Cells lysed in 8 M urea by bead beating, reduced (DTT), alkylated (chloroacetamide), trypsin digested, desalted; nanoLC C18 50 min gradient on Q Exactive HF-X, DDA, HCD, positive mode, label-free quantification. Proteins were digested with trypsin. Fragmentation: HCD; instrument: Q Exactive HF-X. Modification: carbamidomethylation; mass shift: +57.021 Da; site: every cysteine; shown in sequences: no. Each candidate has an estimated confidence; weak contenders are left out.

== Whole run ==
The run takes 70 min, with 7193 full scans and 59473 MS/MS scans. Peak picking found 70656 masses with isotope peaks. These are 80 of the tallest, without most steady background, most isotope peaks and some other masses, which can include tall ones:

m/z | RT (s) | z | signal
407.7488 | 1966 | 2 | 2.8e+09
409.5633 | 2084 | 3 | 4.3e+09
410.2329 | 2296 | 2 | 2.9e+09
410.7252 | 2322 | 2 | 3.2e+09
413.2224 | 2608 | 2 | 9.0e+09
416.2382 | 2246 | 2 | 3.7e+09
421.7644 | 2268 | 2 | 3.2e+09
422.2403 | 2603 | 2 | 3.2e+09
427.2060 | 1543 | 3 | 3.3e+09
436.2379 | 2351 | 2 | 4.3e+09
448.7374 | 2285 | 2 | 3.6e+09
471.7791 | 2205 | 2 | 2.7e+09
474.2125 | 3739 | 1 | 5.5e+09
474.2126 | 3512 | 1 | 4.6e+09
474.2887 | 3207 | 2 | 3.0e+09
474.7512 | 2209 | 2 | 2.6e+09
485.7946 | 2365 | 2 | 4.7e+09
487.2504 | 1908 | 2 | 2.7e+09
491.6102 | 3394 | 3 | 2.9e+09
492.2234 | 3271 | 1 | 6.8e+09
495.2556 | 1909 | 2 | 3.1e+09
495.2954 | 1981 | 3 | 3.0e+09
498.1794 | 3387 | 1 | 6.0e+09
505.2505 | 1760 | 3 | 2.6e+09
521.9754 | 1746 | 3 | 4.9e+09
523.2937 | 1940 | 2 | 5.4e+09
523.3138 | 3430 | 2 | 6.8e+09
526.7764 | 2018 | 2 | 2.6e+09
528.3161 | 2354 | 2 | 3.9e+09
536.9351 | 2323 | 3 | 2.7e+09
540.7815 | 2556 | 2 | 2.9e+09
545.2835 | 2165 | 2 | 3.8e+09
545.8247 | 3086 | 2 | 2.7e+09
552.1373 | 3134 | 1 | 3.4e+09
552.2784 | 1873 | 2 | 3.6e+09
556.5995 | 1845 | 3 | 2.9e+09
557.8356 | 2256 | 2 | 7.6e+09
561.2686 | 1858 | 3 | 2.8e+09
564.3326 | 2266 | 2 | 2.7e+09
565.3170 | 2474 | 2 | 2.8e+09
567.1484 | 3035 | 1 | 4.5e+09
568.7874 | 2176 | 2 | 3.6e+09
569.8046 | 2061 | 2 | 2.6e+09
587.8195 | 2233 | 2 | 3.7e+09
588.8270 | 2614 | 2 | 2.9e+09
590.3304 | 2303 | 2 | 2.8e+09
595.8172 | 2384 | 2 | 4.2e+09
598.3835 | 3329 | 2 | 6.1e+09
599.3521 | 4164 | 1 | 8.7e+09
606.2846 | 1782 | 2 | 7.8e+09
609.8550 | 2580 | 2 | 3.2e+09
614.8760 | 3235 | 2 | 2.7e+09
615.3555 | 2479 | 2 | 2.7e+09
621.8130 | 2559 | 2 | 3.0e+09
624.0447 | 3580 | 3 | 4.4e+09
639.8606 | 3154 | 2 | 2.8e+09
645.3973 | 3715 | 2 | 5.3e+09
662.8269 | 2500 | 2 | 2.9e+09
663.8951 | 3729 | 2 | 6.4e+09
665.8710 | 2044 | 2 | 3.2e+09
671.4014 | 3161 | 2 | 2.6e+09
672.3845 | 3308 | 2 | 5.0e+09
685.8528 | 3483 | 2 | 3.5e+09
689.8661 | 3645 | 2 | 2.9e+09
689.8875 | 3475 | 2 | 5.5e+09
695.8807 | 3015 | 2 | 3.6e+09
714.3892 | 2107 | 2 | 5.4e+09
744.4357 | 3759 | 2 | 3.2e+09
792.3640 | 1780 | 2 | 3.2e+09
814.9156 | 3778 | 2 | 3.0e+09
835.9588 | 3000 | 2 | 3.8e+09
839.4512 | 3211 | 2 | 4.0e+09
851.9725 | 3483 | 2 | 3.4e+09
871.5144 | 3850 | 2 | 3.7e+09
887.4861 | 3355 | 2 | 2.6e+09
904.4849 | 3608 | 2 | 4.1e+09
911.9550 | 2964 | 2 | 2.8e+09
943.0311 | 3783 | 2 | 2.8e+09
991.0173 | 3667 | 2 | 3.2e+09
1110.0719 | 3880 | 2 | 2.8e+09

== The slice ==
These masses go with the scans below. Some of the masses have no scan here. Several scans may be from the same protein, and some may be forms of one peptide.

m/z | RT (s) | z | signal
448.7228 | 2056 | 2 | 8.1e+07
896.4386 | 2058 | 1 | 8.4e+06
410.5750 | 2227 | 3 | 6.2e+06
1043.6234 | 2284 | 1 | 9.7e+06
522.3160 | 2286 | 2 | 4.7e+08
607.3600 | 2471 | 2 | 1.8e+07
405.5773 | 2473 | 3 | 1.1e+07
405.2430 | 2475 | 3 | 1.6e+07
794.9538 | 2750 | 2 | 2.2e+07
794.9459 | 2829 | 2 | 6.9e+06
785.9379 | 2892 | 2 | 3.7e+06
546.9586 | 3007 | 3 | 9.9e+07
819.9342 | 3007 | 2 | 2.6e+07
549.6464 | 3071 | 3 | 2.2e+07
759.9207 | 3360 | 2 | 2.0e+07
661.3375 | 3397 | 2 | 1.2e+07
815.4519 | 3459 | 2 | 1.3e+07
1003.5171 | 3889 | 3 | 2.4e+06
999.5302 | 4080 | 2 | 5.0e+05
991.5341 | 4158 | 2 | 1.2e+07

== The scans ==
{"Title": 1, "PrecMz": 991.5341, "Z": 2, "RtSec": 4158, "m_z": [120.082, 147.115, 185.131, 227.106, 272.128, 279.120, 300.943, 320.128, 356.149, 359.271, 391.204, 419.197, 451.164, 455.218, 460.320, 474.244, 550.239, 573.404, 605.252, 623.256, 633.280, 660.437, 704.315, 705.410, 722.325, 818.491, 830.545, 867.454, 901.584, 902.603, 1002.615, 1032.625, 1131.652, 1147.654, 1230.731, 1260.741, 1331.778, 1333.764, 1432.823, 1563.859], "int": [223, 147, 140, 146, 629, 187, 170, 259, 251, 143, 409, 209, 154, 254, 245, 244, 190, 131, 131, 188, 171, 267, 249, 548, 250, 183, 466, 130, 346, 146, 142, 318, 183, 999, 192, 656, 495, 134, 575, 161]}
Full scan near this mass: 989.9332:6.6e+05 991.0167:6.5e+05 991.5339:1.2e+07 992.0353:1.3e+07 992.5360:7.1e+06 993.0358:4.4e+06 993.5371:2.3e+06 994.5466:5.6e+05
Matches: {"VGDFMTAIDMAGLSLTLVK": "99%"}
Fragment matches:
- 147.115: y1
- 359.271: y3
- 460.320: y4
- 573.404: y5
- 660.437: y6
- 830.545: y8
- 901.584: y9
- 1032.625: y10
- 1147.654: y11
- 1260.741: y12
- 1331.778: y13
- 1432.823: y14
- 1563.859: y15
- 272.128: b3
- 419.197: b4
- 550.239: b5
- 722.325: b7
- 633.280: b6-H2O
- 704.315: b7-H2O
- 391.204: a4
- 185.131: int. AI
- 279.120: int. FM
- 320.128: int. GDF
- 120.082: F immonium

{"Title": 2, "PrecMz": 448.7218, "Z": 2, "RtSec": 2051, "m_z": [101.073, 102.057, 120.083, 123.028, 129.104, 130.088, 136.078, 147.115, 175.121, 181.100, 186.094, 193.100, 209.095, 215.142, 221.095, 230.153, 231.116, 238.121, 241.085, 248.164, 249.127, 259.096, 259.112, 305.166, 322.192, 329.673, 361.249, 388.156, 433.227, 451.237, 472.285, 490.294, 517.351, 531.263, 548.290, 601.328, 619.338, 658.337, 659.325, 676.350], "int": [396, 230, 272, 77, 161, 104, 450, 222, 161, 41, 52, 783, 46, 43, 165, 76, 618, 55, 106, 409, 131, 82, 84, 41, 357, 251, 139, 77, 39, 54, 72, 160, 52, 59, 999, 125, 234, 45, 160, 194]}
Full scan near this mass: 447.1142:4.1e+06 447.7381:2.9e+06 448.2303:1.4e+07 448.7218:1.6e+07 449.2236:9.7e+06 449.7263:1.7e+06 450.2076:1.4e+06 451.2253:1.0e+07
Matches: {"GYQPEFR": "99%"}
Fragment matches:
- 175.121: y1
- 322.192: y2
- 451.237: y3
- 548.290: y4
- 676.350: y5
- 221.095: b2
- 305.166: y2-NH3
- 433.227: y3-H2O
- 531.263: y4-NH3
- 658.337: y5-H2O
- 659.325: y5-NH3
- 329.673: y5-H2O 2+
- 193.100: a2
- 101.073: Q immonium
- 102.057: E immonium
- 120.083: F immonium
- 136.078: Y immonium

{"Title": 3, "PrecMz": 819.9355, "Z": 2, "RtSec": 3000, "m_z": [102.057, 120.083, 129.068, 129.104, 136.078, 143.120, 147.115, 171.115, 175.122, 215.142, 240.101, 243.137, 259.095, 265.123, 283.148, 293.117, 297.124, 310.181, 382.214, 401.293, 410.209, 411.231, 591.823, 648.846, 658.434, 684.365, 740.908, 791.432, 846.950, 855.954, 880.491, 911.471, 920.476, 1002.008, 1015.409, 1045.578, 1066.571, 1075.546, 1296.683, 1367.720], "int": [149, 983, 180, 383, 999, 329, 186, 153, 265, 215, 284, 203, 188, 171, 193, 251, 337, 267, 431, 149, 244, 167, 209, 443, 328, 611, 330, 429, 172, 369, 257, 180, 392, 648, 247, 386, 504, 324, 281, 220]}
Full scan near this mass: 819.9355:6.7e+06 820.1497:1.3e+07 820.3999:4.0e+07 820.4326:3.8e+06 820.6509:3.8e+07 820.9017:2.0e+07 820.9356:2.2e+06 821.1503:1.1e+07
Matches: {"LEDSKWLENLTYK": "99%"}
Fragment matches:
- 147.115: y1
- 310.181: y2
- 411.231: y3
- 880.491: y7
- 1066.571: y8
- 243.137: b2
- 129.104: y1-H2O
- 215.142: a2
- 102.057: E immonium
- 136.078: Y immonium
Probably mixed in: EQGIEDNNDLFYEETLAGGHGTNDKELLR (4+, m/z 820.15): y1 175.122, y3 401.293, y5 658.434, b9 1015.409, y9 1045.578, y12 1296.683, y13 1367.720

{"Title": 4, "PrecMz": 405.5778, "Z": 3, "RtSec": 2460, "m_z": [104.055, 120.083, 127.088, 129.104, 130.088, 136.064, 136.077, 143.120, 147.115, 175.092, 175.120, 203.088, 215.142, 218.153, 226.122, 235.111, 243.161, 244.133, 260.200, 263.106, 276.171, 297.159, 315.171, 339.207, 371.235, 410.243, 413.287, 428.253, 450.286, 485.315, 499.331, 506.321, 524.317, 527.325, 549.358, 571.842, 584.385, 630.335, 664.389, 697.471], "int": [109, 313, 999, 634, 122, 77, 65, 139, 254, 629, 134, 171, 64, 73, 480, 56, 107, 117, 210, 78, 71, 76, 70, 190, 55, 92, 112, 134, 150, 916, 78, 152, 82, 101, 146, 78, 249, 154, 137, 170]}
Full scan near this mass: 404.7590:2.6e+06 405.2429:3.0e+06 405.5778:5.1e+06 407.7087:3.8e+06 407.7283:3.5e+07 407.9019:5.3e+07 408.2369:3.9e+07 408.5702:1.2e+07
Matches: {"AMADKLVPQIK selected as M+1": "99%"}
Fragment matches:
- 147.115: y1
- 260.200: y2
- 485.315: y4
- 243.161: y4 2+
- 584.385: y5
- 697.471: y6
- 413.287: y7 2+
- 506.321: y9 2+
- 571.842: y10 2+
- 203.088: b2
- 630.335: b6
- 129.104: y1-H2O
- 130.088: y1-NH3
- 371.235: y3-NH3
- 175.092: a2
- 226.122: int. PQ
- 244.133: int. DK
- 315.171: int. ADK
- 339.207: int. PQI
- 428.253: int. ADKL
- 104.055: M immonium

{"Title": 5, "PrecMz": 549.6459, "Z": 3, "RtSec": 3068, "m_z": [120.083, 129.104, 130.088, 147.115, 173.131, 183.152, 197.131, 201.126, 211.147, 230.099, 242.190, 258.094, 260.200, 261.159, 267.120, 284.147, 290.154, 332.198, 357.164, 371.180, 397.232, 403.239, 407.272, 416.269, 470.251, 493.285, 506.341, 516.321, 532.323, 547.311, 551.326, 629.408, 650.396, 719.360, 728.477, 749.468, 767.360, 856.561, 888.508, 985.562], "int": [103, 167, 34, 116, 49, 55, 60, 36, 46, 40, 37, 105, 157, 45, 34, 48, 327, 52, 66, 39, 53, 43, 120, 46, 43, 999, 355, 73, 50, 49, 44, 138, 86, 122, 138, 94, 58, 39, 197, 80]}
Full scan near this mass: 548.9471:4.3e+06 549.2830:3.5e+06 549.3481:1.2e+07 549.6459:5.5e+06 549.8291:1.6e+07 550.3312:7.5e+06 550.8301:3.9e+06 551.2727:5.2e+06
Matches: {"QLLDEEGIVVEFKK": "90%"}
Fragment matches:
- 147.115: y1
- 551.326: y4
- 650.396: y5
- 749.468: y6
- 130.088: y1-NH3
- 767.360: b7-H2O
- 120.083: F immonium

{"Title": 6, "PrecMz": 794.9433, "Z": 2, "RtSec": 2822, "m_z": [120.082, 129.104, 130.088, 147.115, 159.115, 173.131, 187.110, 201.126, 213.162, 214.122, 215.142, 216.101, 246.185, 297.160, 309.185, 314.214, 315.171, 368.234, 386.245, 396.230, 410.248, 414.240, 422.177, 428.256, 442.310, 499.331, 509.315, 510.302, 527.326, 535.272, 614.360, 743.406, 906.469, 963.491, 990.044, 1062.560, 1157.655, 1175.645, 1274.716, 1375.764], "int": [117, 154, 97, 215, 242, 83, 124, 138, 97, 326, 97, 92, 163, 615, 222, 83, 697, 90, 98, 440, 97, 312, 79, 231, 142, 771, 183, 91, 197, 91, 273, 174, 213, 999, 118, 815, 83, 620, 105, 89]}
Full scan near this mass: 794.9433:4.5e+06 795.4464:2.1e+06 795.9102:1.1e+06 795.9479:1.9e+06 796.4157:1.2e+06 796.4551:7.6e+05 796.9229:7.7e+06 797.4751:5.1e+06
Matches: {"VNTVIVGYEN[Deamidated]GPVVK": "99%"}
Fragment matches:
- 147.115: y1
- 246.185: y2
- 442.310: y4
- 499.331: y5
- 614.360: y6
- 743.406: y7
- 906.469: y8
- 963.491: y9
- 1062.560: y10
- 1175.645: y11
- 1274.716: y12
- 1375.764: y13
- 214.122: b2
- 315.171: b3
- 414.240: b4
- 527.326: b5
- 129.104: y1-H2O
- 130.088: y1-NH3
- 297.160: b3-H2O
- 396.230: b4-H2O
- 509.315: b5-H2O
- 510.302: b5-NH3
- 386.245: a4
- 173.131: int. TV-CO
- 201.126: int. TV
- 213.162: int. VI
- 216.101: int. NT
- 314.214: int. TVI
- 428.256: int. NTVI

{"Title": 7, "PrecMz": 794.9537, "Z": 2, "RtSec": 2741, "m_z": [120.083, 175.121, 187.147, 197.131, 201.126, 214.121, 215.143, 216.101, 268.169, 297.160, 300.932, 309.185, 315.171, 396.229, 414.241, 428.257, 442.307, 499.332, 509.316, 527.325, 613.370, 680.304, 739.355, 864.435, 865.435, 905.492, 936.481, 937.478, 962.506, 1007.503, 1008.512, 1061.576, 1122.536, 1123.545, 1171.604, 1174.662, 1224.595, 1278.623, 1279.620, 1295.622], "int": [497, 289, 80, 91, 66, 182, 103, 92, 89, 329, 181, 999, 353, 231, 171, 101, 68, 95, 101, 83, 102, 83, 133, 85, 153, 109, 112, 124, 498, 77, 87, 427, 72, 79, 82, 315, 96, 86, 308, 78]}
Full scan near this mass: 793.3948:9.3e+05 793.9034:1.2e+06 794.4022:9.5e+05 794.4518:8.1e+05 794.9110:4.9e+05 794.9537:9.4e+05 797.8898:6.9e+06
Matches: {"VNTVIVGYENGPVVK selected as M+1": "99%"}
Fragment matches:
- 442.307: y4
- 499.332: y5
- 613.370: y6
- 905.492: y8
- 962.506: y9
- 1061.576: y10
- 1174.662: y11
- 214.121: b2
- 315.171: b3
- 414.241: b4
- 527.325: b5
- 297.160: b3-H2O
- 396.229: b4-H2O
- 509.316: b5-H2O
- 197.131: int. PV
- 201.126: int. TV
- 216.101: int. NT
- 428.257: int. NTVI

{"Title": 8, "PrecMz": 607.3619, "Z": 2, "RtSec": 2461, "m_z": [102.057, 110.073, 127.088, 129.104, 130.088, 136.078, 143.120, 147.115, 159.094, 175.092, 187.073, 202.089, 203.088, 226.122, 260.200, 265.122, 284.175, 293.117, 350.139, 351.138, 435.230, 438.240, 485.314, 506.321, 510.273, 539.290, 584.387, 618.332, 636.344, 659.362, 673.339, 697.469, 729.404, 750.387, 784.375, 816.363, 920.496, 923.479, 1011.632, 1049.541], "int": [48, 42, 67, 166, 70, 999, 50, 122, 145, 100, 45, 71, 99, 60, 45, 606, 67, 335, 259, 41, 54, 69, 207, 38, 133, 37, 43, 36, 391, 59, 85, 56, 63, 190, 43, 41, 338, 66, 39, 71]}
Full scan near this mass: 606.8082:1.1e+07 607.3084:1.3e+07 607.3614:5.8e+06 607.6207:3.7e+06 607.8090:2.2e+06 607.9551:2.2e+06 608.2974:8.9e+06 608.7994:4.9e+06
Matches: {"AMADKLVPQIK": "99%"}
Fragment matches:
- 147.115: y1
- 260.200: y2
- 485.314: y4
- 584.387: y5
- 697.469: y6
- 1011.632: y9
- 506.321: y9 2+
- 203.088: b2
- 729.404: b7
- 129.104: y1-H2O
- 130.088: y1-NH3
- 175.092: a2
Probably mixed in: YEGLNPTGSFK (2+, m/z 606.81): b2 293.117, b3 350.139, y4 438.240, y5 539.290, y6 636.344, y7 750.387, y9 920.496, y10 1049.541

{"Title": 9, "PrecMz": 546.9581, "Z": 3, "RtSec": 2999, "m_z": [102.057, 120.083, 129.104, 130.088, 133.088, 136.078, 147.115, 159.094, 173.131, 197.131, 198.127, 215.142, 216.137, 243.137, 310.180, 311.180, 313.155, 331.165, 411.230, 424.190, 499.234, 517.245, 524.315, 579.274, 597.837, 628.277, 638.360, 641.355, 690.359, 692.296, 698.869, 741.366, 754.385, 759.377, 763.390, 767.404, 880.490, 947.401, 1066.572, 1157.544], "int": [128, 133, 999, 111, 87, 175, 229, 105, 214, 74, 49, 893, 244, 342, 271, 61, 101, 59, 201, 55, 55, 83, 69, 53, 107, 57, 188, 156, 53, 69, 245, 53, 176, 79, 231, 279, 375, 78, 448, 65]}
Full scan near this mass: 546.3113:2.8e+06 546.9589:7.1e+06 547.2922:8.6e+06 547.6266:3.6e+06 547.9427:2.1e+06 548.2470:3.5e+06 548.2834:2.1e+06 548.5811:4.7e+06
The same neutral mass as scan 3, in a different charge state and at about the same time. Recurring here: that scan's b2, y1, y2, y3, y7 and y8.
Matches: {"LEDSKWLENLTYK": "99%"}
Fragment matches:
- 147.115: y1
- 310.180: y2
- 411.230: y3
- 524.315: y4
- 638.360: y5
- 767.404: y6
- 880.490: y7
- 1066.572: y8
- 597.837: y9 2+
- 641.355: y10 2+
- 698.869: y11 2+
- 763.390: y12 2+
- 243.137: b2
- 759.377: b6
- 129.104: y1-H2O
- 130.088: y1-NH3
- 690.359: y11-NH3 2+
- 754.385: y12-H2O 2+
- 741.366: b6-H2O
- 215.142: a2
- 198.127: int. SK-H2O
- 216.137: int. SK
- 313.155: int. DSK-H2O
- 331.165: int. DSK
- 517.245: int. DSKW
- 102.057: E immonium
- 136.078: Y immonium
- 159.094: W immonium

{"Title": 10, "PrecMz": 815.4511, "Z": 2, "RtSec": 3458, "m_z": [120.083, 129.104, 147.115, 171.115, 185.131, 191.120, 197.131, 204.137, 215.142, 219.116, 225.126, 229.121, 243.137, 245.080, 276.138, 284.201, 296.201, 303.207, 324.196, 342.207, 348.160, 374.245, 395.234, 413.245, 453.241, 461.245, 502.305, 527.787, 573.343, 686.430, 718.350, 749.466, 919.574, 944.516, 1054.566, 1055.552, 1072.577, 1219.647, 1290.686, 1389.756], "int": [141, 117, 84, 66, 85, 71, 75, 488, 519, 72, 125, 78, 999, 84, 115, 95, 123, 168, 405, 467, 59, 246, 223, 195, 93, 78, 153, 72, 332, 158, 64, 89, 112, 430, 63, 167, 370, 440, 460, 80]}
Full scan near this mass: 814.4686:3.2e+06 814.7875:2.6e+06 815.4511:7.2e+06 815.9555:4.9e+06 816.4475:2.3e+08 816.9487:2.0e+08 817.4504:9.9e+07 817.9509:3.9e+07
Matches: {"[Gln->pyro-Glu]-QLLDEEGIVVEFKK": "90%"}
Fragment matches:
- 147.115: y1
- 749.466: y6
- 919.574: y8
- 225.126: b2
- 453.241: b4
- 129.104: y1-H2O
- 197.131: a2
- 120.083: F immonium

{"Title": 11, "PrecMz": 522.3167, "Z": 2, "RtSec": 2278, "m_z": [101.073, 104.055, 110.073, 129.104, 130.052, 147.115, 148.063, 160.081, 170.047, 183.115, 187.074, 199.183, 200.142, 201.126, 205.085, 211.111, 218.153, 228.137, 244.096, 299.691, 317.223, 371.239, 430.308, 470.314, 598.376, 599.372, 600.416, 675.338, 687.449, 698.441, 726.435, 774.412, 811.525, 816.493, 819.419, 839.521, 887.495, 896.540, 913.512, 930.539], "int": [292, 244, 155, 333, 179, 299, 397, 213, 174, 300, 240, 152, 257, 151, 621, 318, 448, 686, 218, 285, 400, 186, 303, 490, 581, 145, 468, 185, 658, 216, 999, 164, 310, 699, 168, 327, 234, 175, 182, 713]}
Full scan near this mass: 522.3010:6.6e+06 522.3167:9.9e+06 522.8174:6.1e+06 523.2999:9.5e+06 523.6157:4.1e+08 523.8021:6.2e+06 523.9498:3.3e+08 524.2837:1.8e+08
Matches: {"INESGIIVAK": "99%"}
Fragment matches:
- 147.115: y1
- 218.153: y2
- 317.223: y3
- 430.308: y4
- 600.416: y6
- 687.449: y7
- 816.493: y8
- 930.539: y9
- 228.137: b2
- 129.104: y1-H2O
- 201.126: y2-NH3
- 913.512: y9-NH3
- 211.111: b2-NH3
- 200.142: a2
- 244.096: int. NE

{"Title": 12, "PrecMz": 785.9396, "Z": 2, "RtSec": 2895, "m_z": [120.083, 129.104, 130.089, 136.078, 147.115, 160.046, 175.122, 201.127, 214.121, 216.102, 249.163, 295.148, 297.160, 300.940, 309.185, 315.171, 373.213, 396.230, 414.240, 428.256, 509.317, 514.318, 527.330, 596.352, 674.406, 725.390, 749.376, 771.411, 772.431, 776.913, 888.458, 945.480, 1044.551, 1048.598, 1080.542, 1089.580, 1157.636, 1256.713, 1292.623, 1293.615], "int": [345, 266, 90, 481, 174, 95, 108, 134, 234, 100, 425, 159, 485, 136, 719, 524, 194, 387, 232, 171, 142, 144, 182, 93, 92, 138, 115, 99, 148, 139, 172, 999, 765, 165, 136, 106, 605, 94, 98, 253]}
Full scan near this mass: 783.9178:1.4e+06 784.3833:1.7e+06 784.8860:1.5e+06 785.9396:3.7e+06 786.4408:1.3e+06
Against scan 6, the neutral mass is about 18.01 Da lighter. Shared peaks include scan 6's b2, b3, b4, b5 and y1. Moved by the same mass: scan 6's y6 to 596.352, y7 to 725.390, y8 to 888.458, y9 to 945.480, y10 to 1044.551.
Matches: {"VNTVIVGYEN[Ammonia-loss]GPVVK": "65%", "another sequence or form": "35%"}
Fragment matches:
- 147.115: y1
- 596.352: y6
- 725.390: y7
- 888.458: y8
- 945.480: y9
- 1044.551: y10
- 1157.636: y11
- 1256.713: y12
- 214.121: b2
- 315.171: b3
- 414.240: b4
- 527.330: b5
- 129.104: y1-H2O
- 130.089: y1-NH3
- 297.160: b3-H2O
- 396.230: b4-H2O
- 509.317: b5-H2O
- 201.127: int. TV
- 216.102: int. NT
- 428.256: int. NTVI
- 136.078: Y immonium

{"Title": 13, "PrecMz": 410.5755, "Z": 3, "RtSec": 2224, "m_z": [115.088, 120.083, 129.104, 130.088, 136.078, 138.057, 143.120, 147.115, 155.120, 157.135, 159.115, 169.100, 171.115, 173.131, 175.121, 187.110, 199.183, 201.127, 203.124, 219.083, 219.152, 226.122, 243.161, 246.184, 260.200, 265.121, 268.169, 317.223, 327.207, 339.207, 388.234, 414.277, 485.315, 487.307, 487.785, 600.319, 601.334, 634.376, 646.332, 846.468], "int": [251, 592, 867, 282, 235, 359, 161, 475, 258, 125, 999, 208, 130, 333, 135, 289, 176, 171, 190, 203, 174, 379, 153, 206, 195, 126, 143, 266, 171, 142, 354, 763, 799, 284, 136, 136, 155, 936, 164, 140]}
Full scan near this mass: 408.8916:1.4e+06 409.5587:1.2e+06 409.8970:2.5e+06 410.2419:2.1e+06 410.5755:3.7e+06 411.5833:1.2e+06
Compared with scan 8, the neutral mass is about 16.00 Da heavier. Shared peaks include scan 8's y1, y2 and y4. Moved by the same mass: scan 8's b2 to 219.083.
Matches: {"AM[Oxidation]ADKLVPQIK": "99%"}
Fragment matches:
- 147.115: y1
- 260.200: y2
- 485.315: y4
- 243.161: y4 2+
- 219.083: b2
- 646.332: b6
- 129.104: y1-H2O
- 130.088: y1-NH3
- 226.122: b3-CH4SO

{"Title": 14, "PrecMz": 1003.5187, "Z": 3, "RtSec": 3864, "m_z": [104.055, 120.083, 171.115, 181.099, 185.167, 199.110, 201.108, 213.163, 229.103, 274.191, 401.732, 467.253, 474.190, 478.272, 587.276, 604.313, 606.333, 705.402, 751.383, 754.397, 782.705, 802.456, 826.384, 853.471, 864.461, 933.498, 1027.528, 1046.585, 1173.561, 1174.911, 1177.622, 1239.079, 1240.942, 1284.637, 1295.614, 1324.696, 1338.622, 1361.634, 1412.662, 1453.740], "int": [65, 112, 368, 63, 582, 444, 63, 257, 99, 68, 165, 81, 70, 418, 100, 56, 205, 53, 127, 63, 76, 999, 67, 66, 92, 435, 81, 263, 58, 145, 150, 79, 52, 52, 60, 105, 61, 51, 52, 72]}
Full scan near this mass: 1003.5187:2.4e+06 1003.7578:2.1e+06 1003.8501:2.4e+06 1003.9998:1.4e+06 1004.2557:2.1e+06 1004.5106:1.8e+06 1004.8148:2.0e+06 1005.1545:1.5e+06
Matches: {"GDHFALLVNGLGSTPLMEQYIFTNDVR selected as M+1": "70%", "GDHFALLVN[Deamidated]GLGSTPLMEQYIFTNDVR": "20%"}
Fragment matches for the leading candidate:
- 274.191: y2
- 604.313: y5
- 751.383: y6
- 864.461: y7
- 1027.528: y8
- 1284.637: y10
- 754.397: b7
- 853.471: b8
- 1177.622: b12-NH3
- 104.055: M immonium
- 120.083: F immonium

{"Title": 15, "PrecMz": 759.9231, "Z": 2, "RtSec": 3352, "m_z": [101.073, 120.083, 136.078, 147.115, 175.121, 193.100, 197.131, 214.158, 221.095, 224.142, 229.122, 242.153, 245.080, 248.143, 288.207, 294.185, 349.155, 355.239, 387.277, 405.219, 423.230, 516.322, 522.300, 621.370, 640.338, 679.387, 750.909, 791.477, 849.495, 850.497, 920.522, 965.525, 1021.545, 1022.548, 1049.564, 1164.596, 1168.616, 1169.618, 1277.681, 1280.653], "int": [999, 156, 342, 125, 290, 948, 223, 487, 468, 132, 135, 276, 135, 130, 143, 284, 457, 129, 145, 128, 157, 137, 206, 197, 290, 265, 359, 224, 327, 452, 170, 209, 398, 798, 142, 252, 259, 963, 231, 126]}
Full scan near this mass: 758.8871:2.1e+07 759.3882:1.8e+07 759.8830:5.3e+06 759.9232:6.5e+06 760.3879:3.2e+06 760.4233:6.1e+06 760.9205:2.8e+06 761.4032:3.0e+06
Compared with scan 5, this peptide measures about 128.08 Da lighter. Shared peaks include that scan's y1. Shifted by that mass: that scan's y4 to 423.230 (y3 here), y5 to 522.300 (y4 here), y6 to 621.370 (y5 here).
Matches: {"QLLDEEGIVVEFK": "90%"}
Fragment matches:
- 147.115: y1
- 294.185: y2
- 423.230: y3
- 522.300: y4
- 621.370: y5
- 791.477: y7
- 920.522: y8
- 1049.564: y9
- 1164.596: y10
- 1277.681: y11
- 242.153: b2
- 355.239: b3
- 405.219: y3-H2O
- 224.142: b2-H2O
- 101.073: a1
- 214.158: a2
- 750.909: prec-H2O 2+
- 120.083: F immonium
Probably mixed in: GYQFGDGLYEVIR (2+, m/z 758.89): y1 175.121, b2 221.095, y2 288.207, b3 349.155, y3 387.277, y4 516.322, y5 679.387, y7 849.495, y9 1021.545, y10 1168.616

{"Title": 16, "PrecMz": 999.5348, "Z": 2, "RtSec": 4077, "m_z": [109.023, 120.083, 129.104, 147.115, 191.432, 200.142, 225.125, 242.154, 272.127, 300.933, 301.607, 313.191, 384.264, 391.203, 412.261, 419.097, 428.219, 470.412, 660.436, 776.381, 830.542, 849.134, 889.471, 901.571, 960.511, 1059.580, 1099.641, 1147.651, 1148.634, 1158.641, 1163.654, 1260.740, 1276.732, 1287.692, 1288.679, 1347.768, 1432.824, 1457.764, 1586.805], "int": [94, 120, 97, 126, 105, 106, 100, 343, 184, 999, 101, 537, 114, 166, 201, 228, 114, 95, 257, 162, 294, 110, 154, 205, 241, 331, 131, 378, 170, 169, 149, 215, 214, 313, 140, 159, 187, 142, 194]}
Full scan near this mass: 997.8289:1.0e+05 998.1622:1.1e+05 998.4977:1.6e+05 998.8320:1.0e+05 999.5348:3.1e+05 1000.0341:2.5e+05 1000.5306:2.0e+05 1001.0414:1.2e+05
Compared with scan 1, this peptide measures about 16.00 Da heavier. The peaks in common include that scan's b3, y1, y6, y8, y11, y12 and y14.
Matches: {"VGDFM[Oxidation]TAIDMAGLSLTLVK": "75%", "VGDFMTAIDM[Oxidation]AGLSLTLVK": "15%"}
Fragment matches for the leading candidate:
- 147.115: y1
- 660.436: y6
- 830.542: y8
- 1147.651: y11
- 1260.740: y12
- 1432.824: y14
- 272.127: b3
- 129.104: a2
- 120.083: F immonium
Probably mixed in: IQAVEGIEVVAINDLTDAK (2+, m/z 999.56): b2 242.154, b3 313.191, b4 412.261, y8 889.471, y9 960.511, y10 1059.580, y11 1158.641, y12 1287.692

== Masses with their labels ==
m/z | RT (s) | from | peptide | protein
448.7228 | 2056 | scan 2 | GYQPEFR | rpiA
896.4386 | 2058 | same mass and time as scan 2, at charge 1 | GYQPEFR | rpiA
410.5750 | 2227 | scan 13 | AM[Oxidation]ADKLVPQIK | DhaKLM operon coactivator DhaQ (A0A4R9CMS6)
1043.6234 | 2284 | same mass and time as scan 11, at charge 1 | INESGIIVAK | DhaKLM operon coactivator DhaQ (A0A4R9CMS6)
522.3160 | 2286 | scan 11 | INESGIIVAK | DhaKLM operon coactivator DhaQ (A0A4R9CMS6)
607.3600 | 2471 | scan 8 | AMADKLVPQIK | DhaKLM operon coactivator DhaQ (A0A4R9CMS6)
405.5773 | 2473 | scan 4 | AMADKLVPQIK selected as M+1 | DhaKLM operon coactivator DhaQ (A0A4R9CMS6)
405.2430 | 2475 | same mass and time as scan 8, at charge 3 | AMADKLVPQIK | DhaKLM operon coactivator DhaQ (A0A4R9CMS6)
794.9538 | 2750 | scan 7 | VNTVIVGYENGPVVK selected as M+1 | rpiA
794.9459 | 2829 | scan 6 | VNTVIVGYEN[Deamidated]GPVVK | rpiA
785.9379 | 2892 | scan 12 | VNTVIVGYEN[Ammonia-loss]GPVVK (uncertain) | rpiA, if the peptide is right
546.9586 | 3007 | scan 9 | LEDSKWLENLTYK | DhaKLM operon coactivator DhaQ (A0A4R9CMS6)
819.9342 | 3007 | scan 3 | LEDSKWLENLTYK | DhaKLM operon coactivator DhaQ (A0A4R9CMS6)
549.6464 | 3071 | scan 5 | QLLDEEGIVVEFKK | DhaKLM operon coactivator DhaQ (A0A4R9CMS6)
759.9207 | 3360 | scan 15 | QLLDEEGIVVEFK | DhaKLM operon coactivator DhaQ (A0A4R9CMS6)
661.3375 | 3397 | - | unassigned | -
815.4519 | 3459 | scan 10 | [Gln->pyro-Glu]-QLLDEEGIVVEFKK | DhaKLM operon coactivator DhaQ (A0A4R9CMS6)
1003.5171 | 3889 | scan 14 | GDHFALLVNGLGSTPLMEQYIFTNDVR selected as M+1 (uncertain) | DhaKLM operon coactivator DhaQ (A0A4R9CMS6)
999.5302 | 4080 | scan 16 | VGDFM[Oxidation]TAIDMAGLSLTLVK (site uncertain) | DhaKLM operon coactivator DhaQ (A0A4R9CMS6)
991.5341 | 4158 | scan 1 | VGDFMTAIDMAGLSLTLVK | DhaKLM operon coactivator DhaQ (A0A4R9CMS6)

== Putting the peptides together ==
- Scans 1, 3, 4, 5, 8, 9, 10, 11, 13, 14, 15 and 16: 7 peptides of DhaKLM operon coactivator DhaQ (CKN69_02455, A0A4R9CMS6). These scans cover residues 30-39, 175-185 and 251-323 of its 329 residues.
- Scans 2, 6 and 7: 2 peptides of Ribose-5-phosphate isomerase A (rpiA, A0A5E9H5K3). These scans cover residues 150-156 and 206-220 of its 223 residues. Scan 12 may belong here too.